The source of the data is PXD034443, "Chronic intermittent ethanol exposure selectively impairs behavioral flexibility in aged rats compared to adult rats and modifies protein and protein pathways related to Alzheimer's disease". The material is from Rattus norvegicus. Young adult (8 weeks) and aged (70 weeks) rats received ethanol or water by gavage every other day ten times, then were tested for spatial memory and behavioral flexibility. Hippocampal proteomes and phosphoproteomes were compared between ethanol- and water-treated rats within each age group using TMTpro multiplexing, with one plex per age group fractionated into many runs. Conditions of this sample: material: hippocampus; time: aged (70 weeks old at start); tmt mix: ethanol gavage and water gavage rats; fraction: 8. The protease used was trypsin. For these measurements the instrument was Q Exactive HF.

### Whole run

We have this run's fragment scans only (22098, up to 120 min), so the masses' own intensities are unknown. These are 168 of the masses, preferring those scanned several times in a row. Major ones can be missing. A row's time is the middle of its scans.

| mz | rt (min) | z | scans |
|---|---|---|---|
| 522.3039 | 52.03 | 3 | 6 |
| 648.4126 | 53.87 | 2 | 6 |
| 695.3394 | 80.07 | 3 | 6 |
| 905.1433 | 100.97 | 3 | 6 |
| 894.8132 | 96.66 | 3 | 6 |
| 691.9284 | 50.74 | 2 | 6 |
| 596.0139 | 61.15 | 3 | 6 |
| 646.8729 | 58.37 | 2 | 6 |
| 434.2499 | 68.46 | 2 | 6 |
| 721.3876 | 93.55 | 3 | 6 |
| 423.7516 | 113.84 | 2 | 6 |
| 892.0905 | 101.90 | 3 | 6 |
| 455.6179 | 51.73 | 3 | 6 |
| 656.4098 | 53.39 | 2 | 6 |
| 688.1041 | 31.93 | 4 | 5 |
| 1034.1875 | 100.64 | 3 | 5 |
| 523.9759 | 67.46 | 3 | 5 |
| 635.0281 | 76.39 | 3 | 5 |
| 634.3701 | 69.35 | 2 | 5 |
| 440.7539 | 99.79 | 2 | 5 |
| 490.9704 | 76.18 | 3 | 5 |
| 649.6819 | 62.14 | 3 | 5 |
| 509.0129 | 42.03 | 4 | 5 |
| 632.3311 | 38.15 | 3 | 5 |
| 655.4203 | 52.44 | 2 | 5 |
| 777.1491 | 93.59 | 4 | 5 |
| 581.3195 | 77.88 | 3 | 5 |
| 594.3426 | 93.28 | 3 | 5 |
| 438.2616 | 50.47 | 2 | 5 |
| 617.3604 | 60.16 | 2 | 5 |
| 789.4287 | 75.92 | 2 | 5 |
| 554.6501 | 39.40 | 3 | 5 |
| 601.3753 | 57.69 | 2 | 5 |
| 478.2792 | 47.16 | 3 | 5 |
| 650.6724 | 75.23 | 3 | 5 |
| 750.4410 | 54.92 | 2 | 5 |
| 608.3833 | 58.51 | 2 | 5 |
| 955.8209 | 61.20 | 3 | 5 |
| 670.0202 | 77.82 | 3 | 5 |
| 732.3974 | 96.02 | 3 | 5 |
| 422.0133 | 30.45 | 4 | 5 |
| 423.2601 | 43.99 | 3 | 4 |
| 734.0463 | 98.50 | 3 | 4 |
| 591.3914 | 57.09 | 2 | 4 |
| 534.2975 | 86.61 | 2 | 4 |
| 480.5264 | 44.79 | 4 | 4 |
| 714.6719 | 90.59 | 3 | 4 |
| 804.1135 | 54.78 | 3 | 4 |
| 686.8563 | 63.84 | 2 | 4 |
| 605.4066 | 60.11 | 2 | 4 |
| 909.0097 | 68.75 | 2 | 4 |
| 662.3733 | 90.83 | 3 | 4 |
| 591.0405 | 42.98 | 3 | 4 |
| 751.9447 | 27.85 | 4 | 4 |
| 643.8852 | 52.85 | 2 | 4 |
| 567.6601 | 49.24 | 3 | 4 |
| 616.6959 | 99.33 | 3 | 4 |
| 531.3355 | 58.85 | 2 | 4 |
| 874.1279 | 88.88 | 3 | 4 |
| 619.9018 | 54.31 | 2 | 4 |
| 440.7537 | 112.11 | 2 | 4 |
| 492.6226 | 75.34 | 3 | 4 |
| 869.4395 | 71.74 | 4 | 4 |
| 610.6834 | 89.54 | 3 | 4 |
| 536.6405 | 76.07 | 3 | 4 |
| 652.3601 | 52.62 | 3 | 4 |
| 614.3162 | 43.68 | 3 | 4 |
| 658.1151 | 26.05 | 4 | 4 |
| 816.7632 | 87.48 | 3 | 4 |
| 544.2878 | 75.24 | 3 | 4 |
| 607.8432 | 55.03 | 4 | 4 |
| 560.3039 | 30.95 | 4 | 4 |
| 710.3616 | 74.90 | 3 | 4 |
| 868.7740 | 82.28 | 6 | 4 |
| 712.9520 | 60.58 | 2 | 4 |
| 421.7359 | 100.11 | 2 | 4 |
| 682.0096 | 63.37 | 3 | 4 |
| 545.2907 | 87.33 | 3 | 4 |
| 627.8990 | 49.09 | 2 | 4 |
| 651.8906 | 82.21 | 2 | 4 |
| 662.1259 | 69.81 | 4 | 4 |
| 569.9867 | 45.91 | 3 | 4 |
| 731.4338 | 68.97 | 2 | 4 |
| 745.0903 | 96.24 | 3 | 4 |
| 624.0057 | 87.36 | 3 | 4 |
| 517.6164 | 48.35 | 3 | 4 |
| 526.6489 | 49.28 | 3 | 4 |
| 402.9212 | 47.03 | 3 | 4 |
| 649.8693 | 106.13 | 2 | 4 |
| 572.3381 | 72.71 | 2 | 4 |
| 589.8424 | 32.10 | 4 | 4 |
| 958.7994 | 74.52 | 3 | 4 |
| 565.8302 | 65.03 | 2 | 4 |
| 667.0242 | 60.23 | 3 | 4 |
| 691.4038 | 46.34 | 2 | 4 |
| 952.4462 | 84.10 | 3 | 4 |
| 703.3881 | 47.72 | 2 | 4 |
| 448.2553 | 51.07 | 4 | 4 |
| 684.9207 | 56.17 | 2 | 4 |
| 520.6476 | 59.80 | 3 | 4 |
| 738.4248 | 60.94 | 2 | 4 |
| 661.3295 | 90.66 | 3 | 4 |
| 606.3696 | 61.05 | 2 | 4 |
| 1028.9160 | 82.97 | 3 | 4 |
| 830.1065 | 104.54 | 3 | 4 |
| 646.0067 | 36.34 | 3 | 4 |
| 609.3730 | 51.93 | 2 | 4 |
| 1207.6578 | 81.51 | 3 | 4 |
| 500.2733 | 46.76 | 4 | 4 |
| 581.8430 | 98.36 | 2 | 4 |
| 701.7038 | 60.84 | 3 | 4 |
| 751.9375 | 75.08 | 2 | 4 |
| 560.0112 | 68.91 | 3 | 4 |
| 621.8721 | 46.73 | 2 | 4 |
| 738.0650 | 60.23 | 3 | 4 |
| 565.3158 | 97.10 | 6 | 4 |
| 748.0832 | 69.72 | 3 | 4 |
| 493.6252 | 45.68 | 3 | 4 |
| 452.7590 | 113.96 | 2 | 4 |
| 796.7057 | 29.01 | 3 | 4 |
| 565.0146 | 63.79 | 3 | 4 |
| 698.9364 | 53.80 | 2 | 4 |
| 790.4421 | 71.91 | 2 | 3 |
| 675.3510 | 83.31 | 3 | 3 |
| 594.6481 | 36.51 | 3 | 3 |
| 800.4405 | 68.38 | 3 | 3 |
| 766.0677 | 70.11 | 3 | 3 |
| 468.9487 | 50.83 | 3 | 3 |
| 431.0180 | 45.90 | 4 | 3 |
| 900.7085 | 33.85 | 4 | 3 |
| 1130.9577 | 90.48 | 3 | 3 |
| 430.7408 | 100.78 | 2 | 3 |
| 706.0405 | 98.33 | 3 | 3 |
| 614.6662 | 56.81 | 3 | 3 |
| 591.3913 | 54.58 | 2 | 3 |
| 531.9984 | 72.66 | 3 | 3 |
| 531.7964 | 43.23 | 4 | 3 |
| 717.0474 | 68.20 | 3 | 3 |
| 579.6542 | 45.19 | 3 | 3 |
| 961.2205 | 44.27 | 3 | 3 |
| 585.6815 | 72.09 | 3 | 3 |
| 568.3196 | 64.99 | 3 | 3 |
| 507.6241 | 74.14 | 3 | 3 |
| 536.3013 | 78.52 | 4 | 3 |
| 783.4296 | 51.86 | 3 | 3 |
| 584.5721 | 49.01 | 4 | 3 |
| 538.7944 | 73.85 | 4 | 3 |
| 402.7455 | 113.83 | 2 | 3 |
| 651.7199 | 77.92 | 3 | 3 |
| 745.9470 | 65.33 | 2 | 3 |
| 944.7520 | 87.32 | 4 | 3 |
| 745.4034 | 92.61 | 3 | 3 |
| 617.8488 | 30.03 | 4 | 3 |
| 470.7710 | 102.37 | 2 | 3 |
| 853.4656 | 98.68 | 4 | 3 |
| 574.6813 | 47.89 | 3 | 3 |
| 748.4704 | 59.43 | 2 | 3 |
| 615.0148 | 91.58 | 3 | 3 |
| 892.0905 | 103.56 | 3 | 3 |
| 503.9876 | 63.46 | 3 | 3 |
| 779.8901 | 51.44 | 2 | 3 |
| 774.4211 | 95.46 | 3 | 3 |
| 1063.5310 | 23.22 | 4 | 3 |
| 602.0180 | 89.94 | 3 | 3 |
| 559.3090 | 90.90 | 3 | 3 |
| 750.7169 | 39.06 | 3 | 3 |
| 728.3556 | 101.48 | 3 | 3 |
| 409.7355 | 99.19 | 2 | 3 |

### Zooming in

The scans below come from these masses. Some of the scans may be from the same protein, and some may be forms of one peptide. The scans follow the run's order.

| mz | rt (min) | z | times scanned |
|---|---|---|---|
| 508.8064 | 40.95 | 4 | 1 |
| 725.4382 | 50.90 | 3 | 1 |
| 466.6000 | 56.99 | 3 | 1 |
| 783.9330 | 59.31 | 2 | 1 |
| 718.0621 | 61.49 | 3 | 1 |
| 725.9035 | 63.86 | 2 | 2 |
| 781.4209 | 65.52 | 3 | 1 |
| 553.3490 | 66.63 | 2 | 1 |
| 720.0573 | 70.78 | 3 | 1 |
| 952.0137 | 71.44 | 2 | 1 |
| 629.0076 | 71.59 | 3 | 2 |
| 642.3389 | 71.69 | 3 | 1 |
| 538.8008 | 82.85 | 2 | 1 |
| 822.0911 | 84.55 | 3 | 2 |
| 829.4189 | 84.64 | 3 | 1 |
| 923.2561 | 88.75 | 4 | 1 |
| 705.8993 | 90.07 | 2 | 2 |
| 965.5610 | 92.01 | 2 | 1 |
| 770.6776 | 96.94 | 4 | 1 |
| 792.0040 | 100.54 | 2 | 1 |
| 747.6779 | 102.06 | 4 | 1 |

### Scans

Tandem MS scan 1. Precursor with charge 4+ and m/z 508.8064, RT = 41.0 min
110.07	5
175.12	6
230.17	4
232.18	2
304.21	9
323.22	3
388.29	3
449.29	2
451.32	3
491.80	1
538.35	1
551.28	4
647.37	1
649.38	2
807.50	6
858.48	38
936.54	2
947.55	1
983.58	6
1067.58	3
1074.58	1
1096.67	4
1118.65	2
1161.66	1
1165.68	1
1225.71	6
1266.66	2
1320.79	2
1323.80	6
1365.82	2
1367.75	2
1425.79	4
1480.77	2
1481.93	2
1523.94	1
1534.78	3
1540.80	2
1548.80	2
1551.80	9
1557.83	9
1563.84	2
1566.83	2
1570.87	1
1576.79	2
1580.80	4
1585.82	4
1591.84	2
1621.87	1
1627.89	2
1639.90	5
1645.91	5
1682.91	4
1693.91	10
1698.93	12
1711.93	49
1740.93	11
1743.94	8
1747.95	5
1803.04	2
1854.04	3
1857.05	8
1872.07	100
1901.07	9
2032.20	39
Proposed peptide: (tmtpro)-MDK(tmtpro)LEAEK(tmtpro)R - fairly high
Protein: Coiled-coil domain containing 6 (Ccdc6, D4AEK9)
Peak labels: 175.12 is y_1 | 304.21 is y_2 2+ | 807.50 is y_4 | 936.54 is y_5 | 1481.93 is y_7 | 551.28 is b_2 | 983.58 is b_3 | 1096.67 is b_4 | 1225.71 is b_5 | 1425.79 is b_7 | 2032.20 is precursor

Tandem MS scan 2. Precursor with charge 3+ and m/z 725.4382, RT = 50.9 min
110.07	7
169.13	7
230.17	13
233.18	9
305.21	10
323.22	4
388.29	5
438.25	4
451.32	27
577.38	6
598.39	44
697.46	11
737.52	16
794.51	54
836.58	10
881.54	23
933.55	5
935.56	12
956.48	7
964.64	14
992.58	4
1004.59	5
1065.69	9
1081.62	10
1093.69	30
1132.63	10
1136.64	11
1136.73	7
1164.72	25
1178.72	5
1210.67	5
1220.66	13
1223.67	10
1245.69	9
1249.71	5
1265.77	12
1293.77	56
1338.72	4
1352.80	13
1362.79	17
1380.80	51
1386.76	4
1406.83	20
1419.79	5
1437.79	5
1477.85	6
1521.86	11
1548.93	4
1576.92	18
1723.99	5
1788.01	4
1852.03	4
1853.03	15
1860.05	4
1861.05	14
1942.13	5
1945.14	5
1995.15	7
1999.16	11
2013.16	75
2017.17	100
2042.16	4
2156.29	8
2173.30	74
Proposed peptide: (tmtpro)-K(tmtpro)VQEAESPVFK(tmtpro) - high
Protein: Sodium-dependent phosphate transporter 2 (Slc20a2, Q63488)
Peak labels: 451.32 is y_1 | 598.39 is y_2 | 697.46 is y_3 | 794.51 is y_4 | 881.54 is y_5 | 1081.62 is y_7 | 1210.67 is y_8 | 1338.72 is y_9 | 1437.79 is y_10 | 737.52 is b_1 | 836.58 is b_2 | 964.64 is b_3 | 1093.69 is b_4 | 1164.72 is b_5 | 1293.77 is b_6 | 1380.80 is b_7 | 1477.85 is b_8 | 1576.92 is b_9 | 1723.99 is b_10 | 992.58 is y_6-H2O | 1419.79 is y_10-H2O | 1362.79 is b_7-H2O | 1065.69 is a_4 | 1136.73 is a_5 | 1265.77 is a_6 | 1352.80 is a_7 | 1548.93 is a_9 | 305.21 is intact tag

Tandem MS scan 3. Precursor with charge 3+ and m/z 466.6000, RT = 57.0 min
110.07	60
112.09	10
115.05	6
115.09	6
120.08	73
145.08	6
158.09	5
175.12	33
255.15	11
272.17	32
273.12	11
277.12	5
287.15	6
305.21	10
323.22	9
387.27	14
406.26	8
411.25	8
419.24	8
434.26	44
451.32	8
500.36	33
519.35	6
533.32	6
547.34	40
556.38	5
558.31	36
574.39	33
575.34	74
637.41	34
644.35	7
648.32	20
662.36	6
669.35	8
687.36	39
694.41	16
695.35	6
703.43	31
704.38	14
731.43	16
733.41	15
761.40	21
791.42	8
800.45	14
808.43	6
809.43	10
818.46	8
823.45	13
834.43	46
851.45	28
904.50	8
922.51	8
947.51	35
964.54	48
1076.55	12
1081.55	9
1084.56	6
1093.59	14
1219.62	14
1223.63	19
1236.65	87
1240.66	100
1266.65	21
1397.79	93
Proposed peptide: (tmtpro)-ELFEFRPR - high
Protein: Insulin receptor substrate 2 (Irs2, F1MAL5)
Peak labels: 175.12 is y_1 | 272.17 is y_2 | 575.34 is y_4 | 704.38 is y_5 | 851.45 is y_6 | 964.54 is y_7 | 434.26 is b_1 | 547.34 is b_2 | 694.41 is b_3 | 823.45 is b_4 | 158.09 is y_1-NH3 | 255.15 is y_2-NH3 | 411.25 is y_3-NH3 | 558.31 is y_4-NH3 | 687.36 is y_5-NH3 | 834.43 is y_6-NH3 | 947.51 is y_7-NH3 | 406.26 is a_1 | 519.35 is a_2 | 1397.79 is precursor | 112.09 is immonium R-NH3 | 120.08 is immonium F | 305.21 is intact tag

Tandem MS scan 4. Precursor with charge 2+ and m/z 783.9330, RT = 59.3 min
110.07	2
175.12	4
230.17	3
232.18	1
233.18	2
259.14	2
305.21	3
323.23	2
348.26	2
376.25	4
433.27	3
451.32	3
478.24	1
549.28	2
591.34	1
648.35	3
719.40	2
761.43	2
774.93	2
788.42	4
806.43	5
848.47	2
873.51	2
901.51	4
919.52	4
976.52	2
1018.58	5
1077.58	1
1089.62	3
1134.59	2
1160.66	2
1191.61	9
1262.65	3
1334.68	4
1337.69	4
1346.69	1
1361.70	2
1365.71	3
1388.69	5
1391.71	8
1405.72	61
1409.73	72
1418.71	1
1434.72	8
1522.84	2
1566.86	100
Proposed peptide: (tmtpro)-AGGTQSIVAAMTR - high
Protein: Armadillo repeat-containing protein 6 (Armc6, A0A9K3Y7P0)
Peak labels: 175.12 is y_1 | 478.24 is y_4 | 549.28 is y_5 | 648.35 is y_6 | 761.43 is y_7 | 848.47 is y_8 | 976.52 is y_9 | 1077.58 is y_10 | 1134.59 is y_11 | 1191.61 is y_12 | 376.25 is b_1 | 433.27 is b_2 | 591.34 is b_4 | 719.40 is b_5 | 806.43 is b_6 | 919.52 is b_7 | 1018.58 is b_8 | 1089.62 is b_9 | 1160.66 is b_10 | 259.14 is y_2-NH3 | 788.42 is b_6-H2O | 901.51 is b_7-H2O | 348.26 is a_1 | 774.93 is precursor-H2O 2+ | 1566.86 is precursor | 305.21 is intact tag

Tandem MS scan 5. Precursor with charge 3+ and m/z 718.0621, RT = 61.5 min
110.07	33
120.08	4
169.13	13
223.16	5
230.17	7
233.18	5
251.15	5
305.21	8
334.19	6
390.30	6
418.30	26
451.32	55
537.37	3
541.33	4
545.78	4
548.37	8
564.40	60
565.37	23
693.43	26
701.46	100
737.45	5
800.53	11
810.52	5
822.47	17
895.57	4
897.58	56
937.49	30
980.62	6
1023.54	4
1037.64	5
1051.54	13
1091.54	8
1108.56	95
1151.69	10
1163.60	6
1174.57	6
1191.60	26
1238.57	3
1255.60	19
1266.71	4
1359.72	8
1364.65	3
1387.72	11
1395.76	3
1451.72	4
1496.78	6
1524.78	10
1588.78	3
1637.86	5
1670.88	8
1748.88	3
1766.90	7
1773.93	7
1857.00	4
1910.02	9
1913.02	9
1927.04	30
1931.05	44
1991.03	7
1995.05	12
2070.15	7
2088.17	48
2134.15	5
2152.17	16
Proposed peptide: (tmtpro)-LFQEDNGM(ox)PVHLK(tmtpro) - high
Protein: Cytochrome c oxidase subunit 7A2, mitochondrial (Cox7a2, P35171)
Peak labels: 451.32 is y_1 | 564.40 is y_2 | 701.46 is y_3 | 800.53 is y_4 | 897.58 is y_5 | 418.30 is b_1 | 565.37 is b_2 | 693.43 is b_3 | 822.47 is b_4 | 937.49 is b_5 | 1051.54 is b_6 | 1108.56 is b_7 | 1255.60 is b_8 | 1451.72 is b_10 | 1588.78 is b_11 | 980.62 is y_6-CH4SO | 1037.64 is y_7-CH4SO | 1151.69 is y_8-CH4SO | 1266.71 is y_9-CH4SO | 1395.76 is y_10-CH4SO | 1670.88 is y_12-CH4SO | 1091.54 is b_7-NH3 | 1191.60 is b_8-CH4SO | 1238.57 is b_8-NH3 | 1387.72 is b_10-CH4SO | 1524.78 is b_11-CH4SO | 1637.86 is b_12-CH4SO | 390.30 is a_1 | 537.37 is a_2 | 1023.54 is a_6 | 2152.17 is precursor | 223.16 is int. HL-CO | 251.15 is int. HL | 334.19 is int. PVH | 110.07 is immonium H | 120.08 is immonium F | 305.21 is intact tag

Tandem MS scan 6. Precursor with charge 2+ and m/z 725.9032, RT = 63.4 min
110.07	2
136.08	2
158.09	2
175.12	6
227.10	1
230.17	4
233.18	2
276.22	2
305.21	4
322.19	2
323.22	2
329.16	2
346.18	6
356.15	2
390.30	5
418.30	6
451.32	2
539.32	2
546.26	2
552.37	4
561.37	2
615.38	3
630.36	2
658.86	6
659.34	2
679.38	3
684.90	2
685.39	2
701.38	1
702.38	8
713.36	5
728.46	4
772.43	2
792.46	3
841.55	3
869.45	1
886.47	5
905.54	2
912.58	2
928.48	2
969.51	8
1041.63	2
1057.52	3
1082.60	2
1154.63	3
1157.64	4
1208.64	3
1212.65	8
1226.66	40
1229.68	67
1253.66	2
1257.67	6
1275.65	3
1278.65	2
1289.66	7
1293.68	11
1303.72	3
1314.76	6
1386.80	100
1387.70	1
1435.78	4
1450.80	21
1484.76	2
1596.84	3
Proposed peptide: (tmtpro)-LM(ox)NLLAENGR - fairly high
Protein: ATP synthase peripheral stalk subunit OSCP, mitochondrial (Atp5po, Q06647)
Peak labels: 175.12 is y_1 | 346.18 is y_3 | 546.26 is y_5 | 659.34 is y_6 | 772.43 is y_7 | 886.47 is y_8 | 418.30 is b_1 | 679.38 is b_3 | 792.46 is b_4 | 905.54 is b_5 | 158.09 is y_1-NH3 | 329.16 is y_3-NH3 | 869.45 is y_8-NH3 | 969.51 is y_9-CH4SO | 615.38 is b_3-CH4SO | 728.46 is b_4-CH4SO | 841.55 is b_5-CH4SO | 912.58 is b_6-CH4SO | 1041.63 is b_7-CH4SO | 390.30 is a_1 | 1450.80 is precursor | 305.21 is intact tag

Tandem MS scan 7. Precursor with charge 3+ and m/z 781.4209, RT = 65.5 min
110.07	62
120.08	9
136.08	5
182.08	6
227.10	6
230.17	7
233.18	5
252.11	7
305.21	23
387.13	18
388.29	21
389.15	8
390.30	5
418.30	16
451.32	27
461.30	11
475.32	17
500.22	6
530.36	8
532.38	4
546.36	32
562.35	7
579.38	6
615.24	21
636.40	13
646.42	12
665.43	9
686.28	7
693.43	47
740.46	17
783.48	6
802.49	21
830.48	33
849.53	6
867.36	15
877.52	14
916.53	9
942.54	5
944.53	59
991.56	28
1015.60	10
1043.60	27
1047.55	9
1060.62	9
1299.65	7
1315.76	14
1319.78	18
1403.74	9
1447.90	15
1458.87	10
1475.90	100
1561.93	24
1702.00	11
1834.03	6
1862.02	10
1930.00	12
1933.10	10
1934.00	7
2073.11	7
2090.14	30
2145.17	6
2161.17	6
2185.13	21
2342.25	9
Proposed peptide: (tmtpro)-IQFHNVK(tmtpro)PEC(cam)LDAY - medium / (tmtpro)-LQFHNVK(tmtpro)PEC(cam)LDAY - very low
The I/L forms fit the peaks equally well.
Protein: Nipsnap homolog 1 (Nipsnap1, A0A8I6ALY8)
Peak labels under the best match: 182.08 is y_1 | 867.36 is y_7 | 1299.65 is y_8 | 418.30 is b_1 | 546.36 is b_2 | 693.43 is b_3 | 830.48 is b_4 | 944.53 is b_5 | 1043.60 is b_6 | 1475.90 is b_7 | 1702.00 is b_9 | 1862.02 is b_10 | 2090.14 is b_12 | 2161.17 is b_13 | 1458.87 is b_7-NH3 | 2073.11 is b_12-NH3 | 390.30 is a_1 | 665.43 is a_3 | 802.49 is a_4 | 916.53 is a_5 | 1015.60 is a_6 | 1447.90 is a_7 | 1834.03 is a_10 | 2342.25 is precursor | 227.10 is int. PE | 252.11 is int. HN | 387.13 is int. PEC(cam) | 389.15 is int. C(cam)LD | 500.22 is int. PEC(cam)L | 530.36 is int. K(tmtpro)P | 532.38 is int. VK(tmtpro) | 615.24 is int. PEC(cam)LD | 646.42 is int. NVK(tmtpro) | 686.28 is int. PEC(cam)LDA | 783.48 is int. HNVK(tmtpro) | 110.07 is immonium H | 120.08 is immonium F | 136.08 is immonium Y | 305.21 is intact tag

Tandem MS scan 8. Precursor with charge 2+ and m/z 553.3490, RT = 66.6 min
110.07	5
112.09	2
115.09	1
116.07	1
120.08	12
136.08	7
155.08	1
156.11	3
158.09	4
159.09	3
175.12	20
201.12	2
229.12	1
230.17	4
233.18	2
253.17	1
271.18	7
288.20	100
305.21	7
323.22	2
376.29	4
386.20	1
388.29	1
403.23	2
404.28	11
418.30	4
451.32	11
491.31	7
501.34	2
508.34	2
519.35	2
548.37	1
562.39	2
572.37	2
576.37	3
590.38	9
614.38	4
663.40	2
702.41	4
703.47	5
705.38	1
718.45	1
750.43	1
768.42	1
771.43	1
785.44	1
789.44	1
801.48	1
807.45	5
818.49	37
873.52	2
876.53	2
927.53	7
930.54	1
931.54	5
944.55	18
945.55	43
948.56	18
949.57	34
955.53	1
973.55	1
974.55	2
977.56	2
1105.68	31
Proposed peptide: (tmtpro)-VSVLDLR - fairly high / (tmtpro)-VSVIDIR - very low
The I/L forms fit the peaks equally well.
Protein: Transmembrane protein 132A (Tmem132a, Q80WF4)
Peak labels under the best match: 175.12 is y_1 | 288.20 is y_2 | 403.23 is y_3 | 702.41 is y_6 | 404.28 is b_1 | 491.31 is b_2 | 590.38 is b_3 | 703.47 is b_4 | 818.49 is b_5 | 158.09 is y_1-NH3 | 271.18 is y_2-NH3 | 386.20 is y_3-NH3 | 572.37 is b_3-H2O | 376.29 is a_1 | 562.39 is a_3 | 1105.68 is precursor | 201.12 is int. LD-CO | 229.12 is int. LD | 112.09 is immonium R-NH3 | 305.21 is intact tag

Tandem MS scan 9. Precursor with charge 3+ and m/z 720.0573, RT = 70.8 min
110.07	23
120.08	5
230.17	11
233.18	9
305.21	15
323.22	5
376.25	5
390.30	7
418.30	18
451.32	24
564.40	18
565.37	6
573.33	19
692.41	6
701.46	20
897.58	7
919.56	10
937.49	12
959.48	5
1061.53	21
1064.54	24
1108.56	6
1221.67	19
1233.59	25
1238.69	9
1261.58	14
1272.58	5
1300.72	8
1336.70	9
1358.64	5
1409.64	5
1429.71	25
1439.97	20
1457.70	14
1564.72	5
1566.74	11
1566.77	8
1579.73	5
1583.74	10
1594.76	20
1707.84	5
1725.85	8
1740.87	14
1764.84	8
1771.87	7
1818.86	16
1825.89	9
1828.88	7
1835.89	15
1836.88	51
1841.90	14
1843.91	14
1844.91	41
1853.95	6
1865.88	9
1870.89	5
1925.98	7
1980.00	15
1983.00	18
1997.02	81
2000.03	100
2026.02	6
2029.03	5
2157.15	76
Proposed peptide: none found

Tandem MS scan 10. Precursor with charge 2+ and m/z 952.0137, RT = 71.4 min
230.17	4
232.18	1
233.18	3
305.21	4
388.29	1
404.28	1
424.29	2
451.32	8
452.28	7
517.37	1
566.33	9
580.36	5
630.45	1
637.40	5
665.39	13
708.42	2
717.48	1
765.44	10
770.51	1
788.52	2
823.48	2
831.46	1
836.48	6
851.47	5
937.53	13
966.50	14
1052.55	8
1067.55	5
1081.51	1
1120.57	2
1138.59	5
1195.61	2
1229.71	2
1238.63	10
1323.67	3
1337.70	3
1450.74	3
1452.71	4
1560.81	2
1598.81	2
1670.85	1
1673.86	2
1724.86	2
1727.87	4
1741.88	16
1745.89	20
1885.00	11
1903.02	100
Proposed peptide: (tmtpro)-FNVWDTAGQEK(tmtpro) - high
Protein: GTP-binding nuclear protein Ran, testis-specific isoform (Rasl2-9, Q8K586) (or a close relative)
Peak labels: 451.32 is y_1 | 580.36 is y_2 | 708.42 is y_3 | 765.44 is y_4 | 836.48 is y_5 | 937.53 is y_6 | 1052.55 is y_7 | 1238.63 is y_8 | 1337.70 is y_9 | 452.28 is b_1 | 566.33 is b_2 | 665.39 is b_3 | 851.47 is b_4 | 966.50 is b_5 | 1067.55 is b_6 | 1138.59 is b_7 | 1195.61 is b_8 | 1323.67 is b_9 | 1452.71 is b_10 | 1120.57 is b_7-H2O | 424.29 is a_1 | 637.40 is a_3 | 823.48 is a_4 | 1903.02 is precursor | 305.21 is intact tag

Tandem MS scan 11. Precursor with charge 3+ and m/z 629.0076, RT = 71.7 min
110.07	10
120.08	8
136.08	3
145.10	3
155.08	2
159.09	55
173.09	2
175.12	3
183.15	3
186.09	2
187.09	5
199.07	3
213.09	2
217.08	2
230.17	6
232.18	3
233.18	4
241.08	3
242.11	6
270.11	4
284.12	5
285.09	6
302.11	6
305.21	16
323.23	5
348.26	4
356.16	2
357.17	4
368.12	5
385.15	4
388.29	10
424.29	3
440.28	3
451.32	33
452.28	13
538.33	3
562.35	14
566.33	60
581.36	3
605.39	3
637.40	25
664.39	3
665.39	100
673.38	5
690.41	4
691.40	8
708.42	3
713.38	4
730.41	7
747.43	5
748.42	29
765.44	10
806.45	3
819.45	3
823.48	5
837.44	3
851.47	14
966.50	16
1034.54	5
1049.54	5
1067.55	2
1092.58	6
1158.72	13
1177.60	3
Proposed peptide: unidentified

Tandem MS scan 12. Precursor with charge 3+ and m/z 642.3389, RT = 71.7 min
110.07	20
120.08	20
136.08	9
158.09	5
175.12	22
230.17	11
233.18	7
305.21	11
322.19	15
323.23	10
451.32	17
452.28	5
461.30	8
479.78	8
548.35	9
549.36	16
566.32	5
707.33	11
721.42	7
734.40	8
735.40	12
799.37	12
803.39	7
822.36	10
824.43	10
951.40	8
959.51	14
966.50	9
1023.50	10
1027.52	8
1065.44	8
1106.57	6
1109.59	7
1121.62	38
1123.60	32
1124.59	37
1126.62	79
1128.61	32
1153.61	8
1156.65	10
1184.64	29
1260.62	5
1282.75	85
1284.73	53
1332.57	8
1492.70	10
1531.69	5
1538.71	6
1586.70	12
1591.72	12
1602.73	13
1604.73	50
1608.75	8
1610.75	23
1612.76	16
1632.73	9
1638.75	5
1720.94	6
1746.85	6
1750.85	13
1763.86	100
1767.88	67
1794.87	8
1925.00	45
Proposed peptide: (tmtpro)-FNVWDTAGQEK(tmtpro) and a sodium ion in place of a proton (+21.982 Da), position not fixed by the fragments - low
Protein: GTP-binding nuclear protein Ran, testis-specific isoform (Rasl2-9, Q8K586) (or a close relative), if the peptide is right
Peak labels: 451.32 is y_1 | 959.51 is y_6 | 1260.62 is y_8 | 452.28 is b_1 | 566.32 is b_2 | 966.50 is b_5 | 1925.00 is precursor | 120.08 is immonium F | 305.21 is intact tag

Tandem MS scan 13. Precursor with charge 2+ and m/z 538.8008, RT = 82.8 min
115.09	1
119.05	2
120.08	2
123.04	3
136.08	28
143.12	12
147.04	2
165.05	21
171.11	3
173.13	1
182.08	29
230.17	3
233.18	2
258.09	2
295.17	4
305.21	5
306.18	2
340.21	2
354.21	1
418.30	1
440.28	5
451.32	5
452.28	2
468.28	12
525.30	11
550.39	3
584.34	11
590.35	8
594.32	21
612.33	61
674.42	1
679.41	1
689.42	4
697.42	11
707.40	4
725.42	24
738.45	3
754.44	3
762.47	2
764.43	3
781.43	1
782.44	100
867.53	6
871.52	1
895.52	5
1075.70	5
Proposed peptide: (tmtpro)-YGSLGLY - high
Protein: DnaJ homolog subfamily C member 5 (Dnajc5, P60905) (or a close relative)
Peak labels: 182.08 is y_1 | 295.17 is y_2 | 468.28 is b_1 | 525.30 is b_2 | 612.33 is b_3 | 725.42 is b_4 | 782.44 is b_5 | 895.52 is b_6 | 594.32 is b_3-H2O | 707.40 is b_4-H2O | 764.43 is b_5-H2O | 440.28 is a_1 | 584.34 is a_3 | 697.42 is a_4 | 754.44 is a_5 | 867.53 is a_6 | 143.12 is int. LG-CO | 171.11 is int. LG | 136.08 is immonium Y | 305.21 is intact tag

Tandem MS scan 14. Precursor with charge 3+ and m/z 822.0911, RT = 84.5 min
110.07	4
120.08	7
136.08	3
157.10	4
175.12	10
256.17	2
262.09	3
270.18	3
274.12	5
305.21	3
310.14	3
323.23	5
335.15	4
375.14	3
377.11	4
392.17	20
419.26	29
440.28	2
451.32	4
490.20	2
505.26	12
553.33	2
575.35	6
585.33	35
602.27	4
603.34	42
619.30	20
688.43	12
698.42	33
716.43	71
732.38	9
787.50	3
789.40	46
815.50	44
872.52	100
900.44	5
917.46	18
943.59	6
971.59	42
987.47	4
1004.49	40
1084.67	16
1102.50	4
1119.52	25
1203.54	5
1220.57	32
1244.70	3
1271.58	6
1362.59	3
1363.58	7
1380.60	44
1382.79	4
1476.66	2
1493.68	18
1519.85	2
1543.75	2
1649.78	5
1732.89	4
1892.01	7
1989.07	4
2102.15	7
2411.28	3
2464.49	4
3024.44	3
Proposed peptide: (tmtpro)-NPSIVGVLC(cam)TDSQGLNLGC(cam)R - high
Protein: Ragulator complex protein LAMTOR5 (Lamtor5, D3ZF11)
Peak labels: 175.12 is y_1 | 335.15 is y_2 | 392.17 is y_3 | 505.26 is y_4 | 619.30 is y_5 | 732.38 is y_6 | 789.40 is y_7 | 917.46 is y_8 | 1004.49 is y_9 | 1119.52 is y_10 | 1220.57 is y_11 | 1380.60 is y_12 | 1493.68 is y_13 | 1649.78 is y_15 | 419.26 is b_1 | 603.34 is b_3 | 716.43 is b_4 | 815.50 is b_5 | 872.52 is b_6 | 971.59 is b_7 | 1084.67 is b_8 | 1244.70 is b_9 | 1732.89 is b_14 | 375.14 is y_3-NH3 | 602.27 is y_5-NH3 | 900.44 is y_8-NH3 | 987.47 is y_9-NH3 | 1102.50 is y_10-NH3 | 1203.54 is y_11-NH3 | 1362.59 is y_12-H2O | 1363.58 is y_12-NH3 | 1476.66 is y_13-NH3 | 585.33 is b_3-H2O | 698.42 is b_4-H2O | 575.35 is a_3 | 688.43 is a_4 | 787.50 is a_5 | 943.59 is a_7 | 157.10 is int. VG | 256.17 is int. VGV | 262.09 is int. C(cam)T | 270.18 is int. IVG | 274.12 is int. LC(cam) | 377.11 is int. C(cam)TD | 490.20 is int. LC(cam)TD | 553.33 is int. PSIVGV | 305.21 is intact tag

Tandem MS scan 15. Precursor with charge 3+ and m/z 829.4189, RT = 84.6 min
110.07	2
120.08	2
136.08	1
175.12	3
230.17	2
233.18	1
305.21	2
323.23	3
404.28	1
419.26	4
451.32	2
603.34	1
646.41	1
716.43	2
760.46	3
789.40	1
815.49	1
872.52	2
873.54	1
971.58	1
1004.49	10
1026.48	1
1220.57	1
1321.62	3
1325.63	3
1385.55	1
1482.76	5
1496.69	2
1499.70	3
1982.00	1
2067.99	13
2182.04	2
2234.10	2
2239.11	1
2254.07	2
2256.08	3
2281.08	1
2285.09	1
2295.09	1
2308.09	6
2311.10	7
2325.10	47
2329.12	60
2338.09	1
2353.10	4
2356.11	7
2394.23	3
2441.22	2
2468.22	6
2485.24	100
Proposed peptide: (tmtpro)-NPSIVGVLC(cam)TDSQGLNLGC(cam)R and a sodium ion in place of a proton (+21.982 Da), position not fixed by the fragments - low
Protein: Ragulator complex protein LAMTOR5 (Lamtor5, D3ZF11), if the peptide is right
Peak labels: 175.12 is y_1 | 789.40 is y_7 | 1004.49 is y_9 | 2067.99 is y_19 | 419.26 is b_1 | 603.34 is b_3 | 716.43 is b_4 | 815.49 is b_5 | 872.52 is b_6 | 971.58 is b_7 | 1482.76 is b_11 | 1982.00 is b_16 | 1385.55 is y_12-NH3 | 2295.09 is b_19-NH3 | 305.21 is intact tag

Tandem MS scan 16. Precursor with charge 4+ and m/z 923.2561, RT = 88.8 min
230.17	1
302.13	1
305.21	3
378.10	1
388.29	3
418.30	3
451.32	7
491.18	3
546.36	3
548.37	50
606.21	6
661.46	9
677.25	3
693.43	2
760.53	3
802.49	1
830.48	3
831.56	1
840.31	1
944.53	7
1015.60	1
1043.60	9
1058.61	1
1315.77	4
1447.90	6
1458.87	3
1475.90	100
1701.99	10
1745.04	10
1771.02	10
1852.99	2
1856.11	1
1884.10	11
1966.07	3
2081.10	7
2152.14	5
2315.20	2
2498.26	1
Proposed peptide: (tmtpro)-IQFHNVK(tmtpro)PEC(triox)LDAYNSLTEAVLPK(tmtpro) - fairly high
Protein: Nipsnap homolog 1 (Nipsnap1, A0A8I6ALY8)
Peak labels: 451.32 is y_1 | 548.37 is y_2 | 661.46 is y_3 | 760.53 is y_4 | 831.56 is y_5 | 418.30 is b_1 | 546.36 is b_2 | 693.43 is b_3 | 830.48 is b_4 | 944.53 is b_5 | 1043.60 is b_6 | 1475.90 is b_7 | 1701.99 is b_9 | 1852.99 is b_10 | 1966.07 is b_11 | 2081.10 is b_12 | 2152.14 is b_13 | 2315.20 is b_14 | 1458.87 is b_7-NH3 | 2498.26 is b_16-H2O | 802.49 is a_4 | 1015.60 is a_6 | 1447.90 is a_7 | 302.13 is int. TEA | 378.10 is int. PEC(triox) | 491.18 is int. PEC(triox)L | 606.21 is int. PEC(triox)LD | 677.25 is int. PEC(triox)LDA | 305.21 is intact tag

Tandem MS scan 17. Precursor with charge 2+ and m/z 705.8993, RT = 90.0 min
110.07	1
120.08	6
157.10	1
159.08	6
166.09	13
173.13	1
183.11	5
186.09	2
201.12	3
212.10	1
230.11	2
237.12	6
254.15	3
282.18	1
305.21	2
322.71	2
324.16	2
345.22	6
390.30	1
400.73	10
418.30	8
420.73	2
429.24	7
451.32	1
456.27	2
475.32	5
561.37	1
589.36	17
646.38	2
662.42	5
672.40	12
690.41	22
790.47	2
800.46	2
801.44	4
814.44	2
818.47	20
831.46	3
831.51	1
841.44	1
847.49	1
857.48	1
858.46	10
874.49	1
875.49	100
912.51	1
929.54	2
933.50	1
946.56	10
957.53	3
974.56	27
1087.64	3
Proposed peptide: (tmtpro)-LGNTQGVISAF - high
Protein: ATP synthase peripheral stalk subunit OSCP, mitochondrial (Atp5po, Q06647)
Peak labels: 166.09 is y_1 | 237.12 is y_2 | 324.16 is y_3 | 418.30 is b_1 | 475.32 is b_2 | 589.36 is b_3 | 690.41 is b_4 | 818.47 is b_5 | 875.49 is b_6 | 974.56 is b_7 | 1087.64 is b_8 | 672.40 is b_4-H2O | 800.46 is b_5-H2O | 801.44 is b_5-NH3 | 857.48 is b_6-H2O | 858.46 is b_6-NH3 | 957.53 is b_7-NH3 | 390.30 is a_1 | 561.37 is a_3 | 662.42 is a_4 | 790.47 is a_5 | 847.49 is a_6 | 946.56 is a_7 | 157.10 is int. GV | 159.08 is int. SA | 173.13 is int. IS-CO | 183.11 is int. IS-H2O | 186.09 is int. QG | 201.12 is int. IS | 212.10 is int. TQ-H2O | 230.11 is int. TQ | 120.08 is immonium F | 305.21 is intact tag

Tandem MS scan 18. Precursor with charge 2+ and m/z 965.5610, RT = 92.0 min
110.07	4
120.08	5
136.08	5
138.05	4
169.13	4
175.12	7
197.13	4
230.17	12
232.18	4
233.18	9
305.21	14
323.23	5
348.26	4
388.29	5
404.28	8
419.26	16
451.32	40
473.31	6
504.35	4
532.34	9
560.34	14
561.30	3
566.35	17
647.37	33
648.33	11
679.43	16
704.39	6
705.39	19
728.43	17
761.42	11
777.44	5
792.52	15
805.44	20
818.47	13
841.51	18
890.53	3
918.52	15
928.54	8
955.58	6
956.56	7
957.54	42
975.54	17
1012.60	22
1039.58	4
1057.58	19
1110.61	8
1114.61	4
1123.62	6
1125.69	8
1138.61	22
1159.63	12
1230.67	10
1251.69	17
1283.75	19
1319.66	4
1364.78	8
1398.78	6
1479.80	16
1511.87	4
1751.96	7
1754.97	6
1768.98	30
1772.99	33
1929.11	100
Proposed peptide: (tmtpro)-NLDGTLGYLLDK(tmtpro) - high
Protein: Zyg-11 related, cell cycle regulator (Zer1, A0ABK0LLN4)
Peak labels: 451.32 is y_1 | 566.35 is y_2 | 679.43 is y_3 | 792.52 is y_4 | 955.58 is y_5 | 1012.60 is y_6 | 1125.69 is y_7 | 1283.75 is y_9 | 1398.78 is y_10 | 1511.87 is y_11 | 419.26 is b_1 | 532.34 is b_2 | 647.37 is b_3 | 704.39 is b_4 | 805.44 is b_5 | 918.52 is b_6 | 975.54 is b_7 | 1138.61 is b_8 | 1251.69 is b_9 | 1364.78 is b_10 | 1479.80 is b_11 | 957.54 is b_7-H2O | 504.35 is a_2 | 777.44 is a_5 | 890.53 is a_6 | 1110.61 is a_8 | 956.56 is precursor-H2O 2+ | 136.08 is immonium Y | 305.21 is intact tag

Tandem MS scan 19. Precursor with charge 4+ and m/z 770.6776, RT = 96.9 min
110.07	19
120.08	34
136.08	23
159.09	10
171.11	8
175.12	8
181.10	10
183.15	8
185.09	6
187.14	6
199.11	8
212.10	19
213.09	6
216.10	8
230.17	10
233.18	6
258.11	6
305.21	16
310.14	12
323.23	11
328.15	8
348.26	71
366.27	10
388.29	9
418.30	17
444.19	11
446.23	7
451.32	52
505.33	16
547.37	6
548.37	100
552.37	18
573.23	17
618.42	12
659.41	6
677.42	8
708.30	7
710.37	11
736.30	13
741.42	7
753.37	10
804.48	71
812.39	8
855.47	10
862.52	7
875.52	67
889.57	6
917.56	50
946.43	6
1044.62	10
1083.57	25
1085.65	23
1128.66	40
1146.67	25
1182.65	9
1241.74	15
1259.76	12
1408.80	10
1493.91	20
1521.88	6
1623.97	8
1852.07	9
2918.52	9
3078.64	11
Proposed peptide: (tmtpro)-LSLEGLQTLPSMQEYPLPTEPK(tmtpro) - high
Protein: Insulin receptor substrate 2 (Irs2, F1MAL5)
Peak labels: 451.32 is y_1 | 548.37 is y_2 | 677.42 is y_3 | 875.52 is y_5 | 1085.65 is y_7 | 418.30 is b_1 | 505.33 is b_2 | 618.42 is b_3 | 804.48 is b_5 | 917.56 is b_6 | 1146.67 is b_8 | 1259.76 is b_9 | 659.41 is y_3-H2O | 1128.66 is b_8-H2O | 1241.74 is b_9-H2O | 889.57 is a_6 | 171.11 is int. GL | 181.10 is int. PT-H2O | 185.09 is int. PS | 199.11 is int. PT | 258.11 is int. QE | 310.14 is int. PTE-H2O | 328.15 is int. PTE | 444.19 is int. PSMQ | 573.23 is int. PSMQE | 736.30 is int. PSMQEY | 136.08 is immonium Y | 305.21 is intact tag

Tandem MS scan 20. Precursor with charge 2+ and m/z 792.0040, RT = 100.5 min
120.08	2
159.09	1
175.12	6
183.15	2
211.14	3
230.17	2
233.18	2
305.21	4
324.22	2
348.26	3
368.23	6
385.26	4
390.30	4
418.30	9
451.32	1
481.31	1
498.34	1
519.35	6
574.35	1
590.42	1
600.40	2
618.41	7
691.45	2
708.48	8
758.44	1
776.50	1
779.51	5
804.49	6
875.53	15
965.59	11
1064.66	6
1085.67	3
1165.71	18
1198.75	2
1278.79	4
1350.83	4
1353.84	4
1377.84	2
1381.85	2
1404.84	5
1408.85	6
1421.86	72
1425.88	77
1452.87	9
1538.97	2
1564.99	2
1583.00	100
Proposed peptide: (tmtpro)-LTVWAPLLPLR - high
Protein: Transmembrane protein 132A (Tmem132a, Q80WF4)
Peak labels: 175.12 is y_1 | 385.26 is y_3 | 498.34 is y_4 | 708.48 is y_6 | 779.51 is y_7 | 965.59 is y_8 | 1064.66 is y_9 | 1165.71 is y_10 | 418.30 is b_1 | 519.35 is b_2 | 618.41 is b_3 | 804.49 is b_4 | 875.53 is b_5 | 1085.67 is b_7 | 1198.75 is b_8 | 368.23 is y_3-NH3 | 481.31 is y_4-NH3 | 691.45 is y_6-NH3 | 574.35 is y_10-H2O 2+ | 600.40 is b_3-H2O | 390.30 is a_1 | 590.42 is a_3 | 776.50 is a_4 | 1583.00 is precursor | 159.09 is immonium W | 305.21 is intact tag

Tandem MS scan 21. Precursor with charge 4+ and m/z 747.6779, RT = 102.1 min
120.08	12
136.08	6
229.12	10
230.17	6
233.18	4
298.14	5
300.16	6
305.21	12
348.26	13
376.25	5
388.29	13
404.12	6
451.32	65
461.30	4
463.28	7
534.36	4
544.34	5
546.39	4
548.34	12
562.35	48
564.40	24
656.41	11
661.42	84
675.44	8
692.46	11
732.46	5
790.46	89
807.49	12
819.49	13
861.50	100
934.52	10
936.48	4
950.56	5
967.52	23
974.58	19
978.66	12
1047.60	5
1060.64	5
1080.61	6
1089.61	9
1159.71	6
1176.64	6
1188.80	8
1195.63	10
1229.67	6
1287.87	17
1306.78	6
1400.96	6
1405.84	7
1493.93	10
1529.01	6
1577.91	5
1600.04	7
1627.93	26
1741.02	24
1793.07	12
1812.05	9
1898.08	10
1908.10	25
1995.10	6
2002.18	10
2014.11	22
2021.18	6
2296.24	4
Proposed peptide: (tmtpro)-ASVVEALDSALK(tmtpro)DIC(cam)DQIK(tmtpro) - high
Protein: Sorbin and SH3 domain-containing protein 2 (Sorbs2, O35413)
Peak labels: 451.32 is y_1 | 564.40 is y_2 | 692.46 is y_3 | 807.49 is y_4 | 967.52 is y_5 | 1080.61 is y_6 | 1195.63 is y_7 | 1627.93 is y_8 | 1741.02 is y_9 | 1812.05 is y_10 | 2014.11 is y_12 | 376.25 is b_1 | 463.28 is b_2 | 562.35 is b_3 | 661.42 is b_4 | 790.46 is b_5 | 861.50 is b_6 | 974.58 is b_7 | 1089.61 is b_8 | 1176.64 is b_9 | 1793.07 is b_12 | 1908.10 is b_13 | 2021.18 is b_14 | 2296.24 is b_16 | 546.39 is y_2-H2O | 675.44 is y_3-NH3 | 544.34 is b_3-H2O | 1229.67 is b_10-H2O | 348.26 is a_1 | 534.36 is a_3 | 229.12 is int. VE | 300.16 is int. VEA | 404.12 is int. C(cam)DQ | 548.34 is int. K(tmtpro)D | 732.46 is int. ALK(tmtpro)D | 305.21 is intact tag

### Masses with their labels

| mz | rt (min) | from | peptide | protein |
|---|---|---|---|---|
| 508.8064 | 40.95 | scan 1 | (tmtpro)-MDK(tmtpro)LEAEK(tmtpro)R | Ccdc6 |
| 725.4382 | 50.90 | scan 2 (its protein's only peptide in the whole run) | (tmtpro)-K(tmtpro)VQEAESPVFK(tmtpro) | Slc20a2 (rests on one peptide) |
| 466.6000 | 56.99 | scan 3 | (tmtpro)-ELFEFRPR | Irs2 |
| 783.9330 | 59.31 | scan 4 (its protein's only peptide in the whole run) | (tmtpro)-AGGTQSIVAAMTR | Armc6 (rests on one peptide) |
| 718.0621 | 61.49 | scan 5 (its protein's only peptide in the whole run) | (tmtpro)-LFQEDNGM(ox)PVHLK(tmtpro) | Cox7a2 (rests on one peptide) |
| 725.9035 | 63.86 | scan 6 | (tmtpro)-LM(ox)NLLAENGR | Atp5po |
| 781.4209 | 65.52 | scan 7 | (tmtpro)-IQFHNVK(tmtpro)PEC(cam)LDAY (I or L uncertain) | Nipsnap1 |
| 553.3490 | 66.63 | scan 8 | (tmtpro)-VSVLDLR | Tmem132a |
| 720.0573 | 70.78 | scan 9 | unknown | - |
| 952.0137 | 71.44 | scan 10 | (tmtpro)-FNVWDTAGQEK(tmtpro) | Rasl2-9 (or a close relative) |
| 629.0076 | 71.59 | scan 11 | unknown | - |
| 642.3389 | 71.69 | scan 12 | (tmtpro)-FNVWDTAGQEK(tmtpro) with a sodium ion in place of a proton (+21.982 Da); the site is not settled (only a guess) | Rasl2-9 (or a close relative), if the peptide is right |
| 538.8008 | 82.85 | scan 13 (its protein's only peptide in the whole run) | (tmtpro)-YGSLGLY | Dnajc5 (or a close relative) (rests on one peptide) |
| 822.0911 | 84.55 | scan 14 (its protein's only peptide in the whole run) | (tmtpro)-NPSIVGVLC(cam)TDSQGLNLGC(cam)R | Lamtor5 (rests on one peptide) |
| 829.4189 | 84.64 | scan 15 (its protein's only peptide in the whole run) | (tmtpro)-NPSIVGVLC(cam)TDSQGLNLGC(cam)R plus a sodium ion in place of a proton (+21.982 Da), site not determined (only a guess) | Lamtor5, if the peptide is right (rests on one peptide) |
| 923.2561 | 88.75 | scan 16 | (tmtpro)-IQFHNVK(tmtpro)PEC(triox)LDAYNSLTEAVLPK(tmtpro) | Nipsnap1 |
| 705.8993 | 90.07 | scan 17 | (tmtpro)-LGNTQGVISAF | Atp5po |
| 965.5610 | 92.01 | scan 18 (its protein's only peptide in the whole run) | (tmtpro)-NLDGTLGYLLDK(tmtpro) | Zer1 (rests on one peptide) |
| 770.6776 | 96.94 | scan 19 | (tmtpro)-LSLEGLQTLPSMQEYPLPTEPK(tmtpro) | Irs2 |
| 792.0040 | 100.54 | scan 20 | (tmtpro)-LTVWAPLLPLR | Tmem132a |
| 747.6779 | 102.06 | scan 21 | (tmtpro)-ASVVEALDSALK(tmtpro)DIC(cam)DQIK(tmtpro) | Sorbs2 |

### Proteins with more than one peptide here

- Scans 3 and 19: 2 peptides of Insulin receptor substrate 2 (Irs2, F1MAL5). These scans cover residues 294-301 and 888-909 of its 1327 residues.
- Scans 6 and 17: 2 peptides of ATP synthase peripheral stalk subunit OSCP, mitochondrial (Atp5po, Q06647). These scans cover residues 108-128 of its 213 residues.
- Scans 7 and 16: 2 peptides of Nipsnap homolog 1 (Nipsnap1, A0A8I6ALY8). These scans cover residues 104-127 of its 314 residues.
- Scans 8 and 20: 2 peptides of Transmembrane protein 132A (Tmem132a, Q80WF4). These scans cover residues 484-494 and 629-635 of its 1021 residues.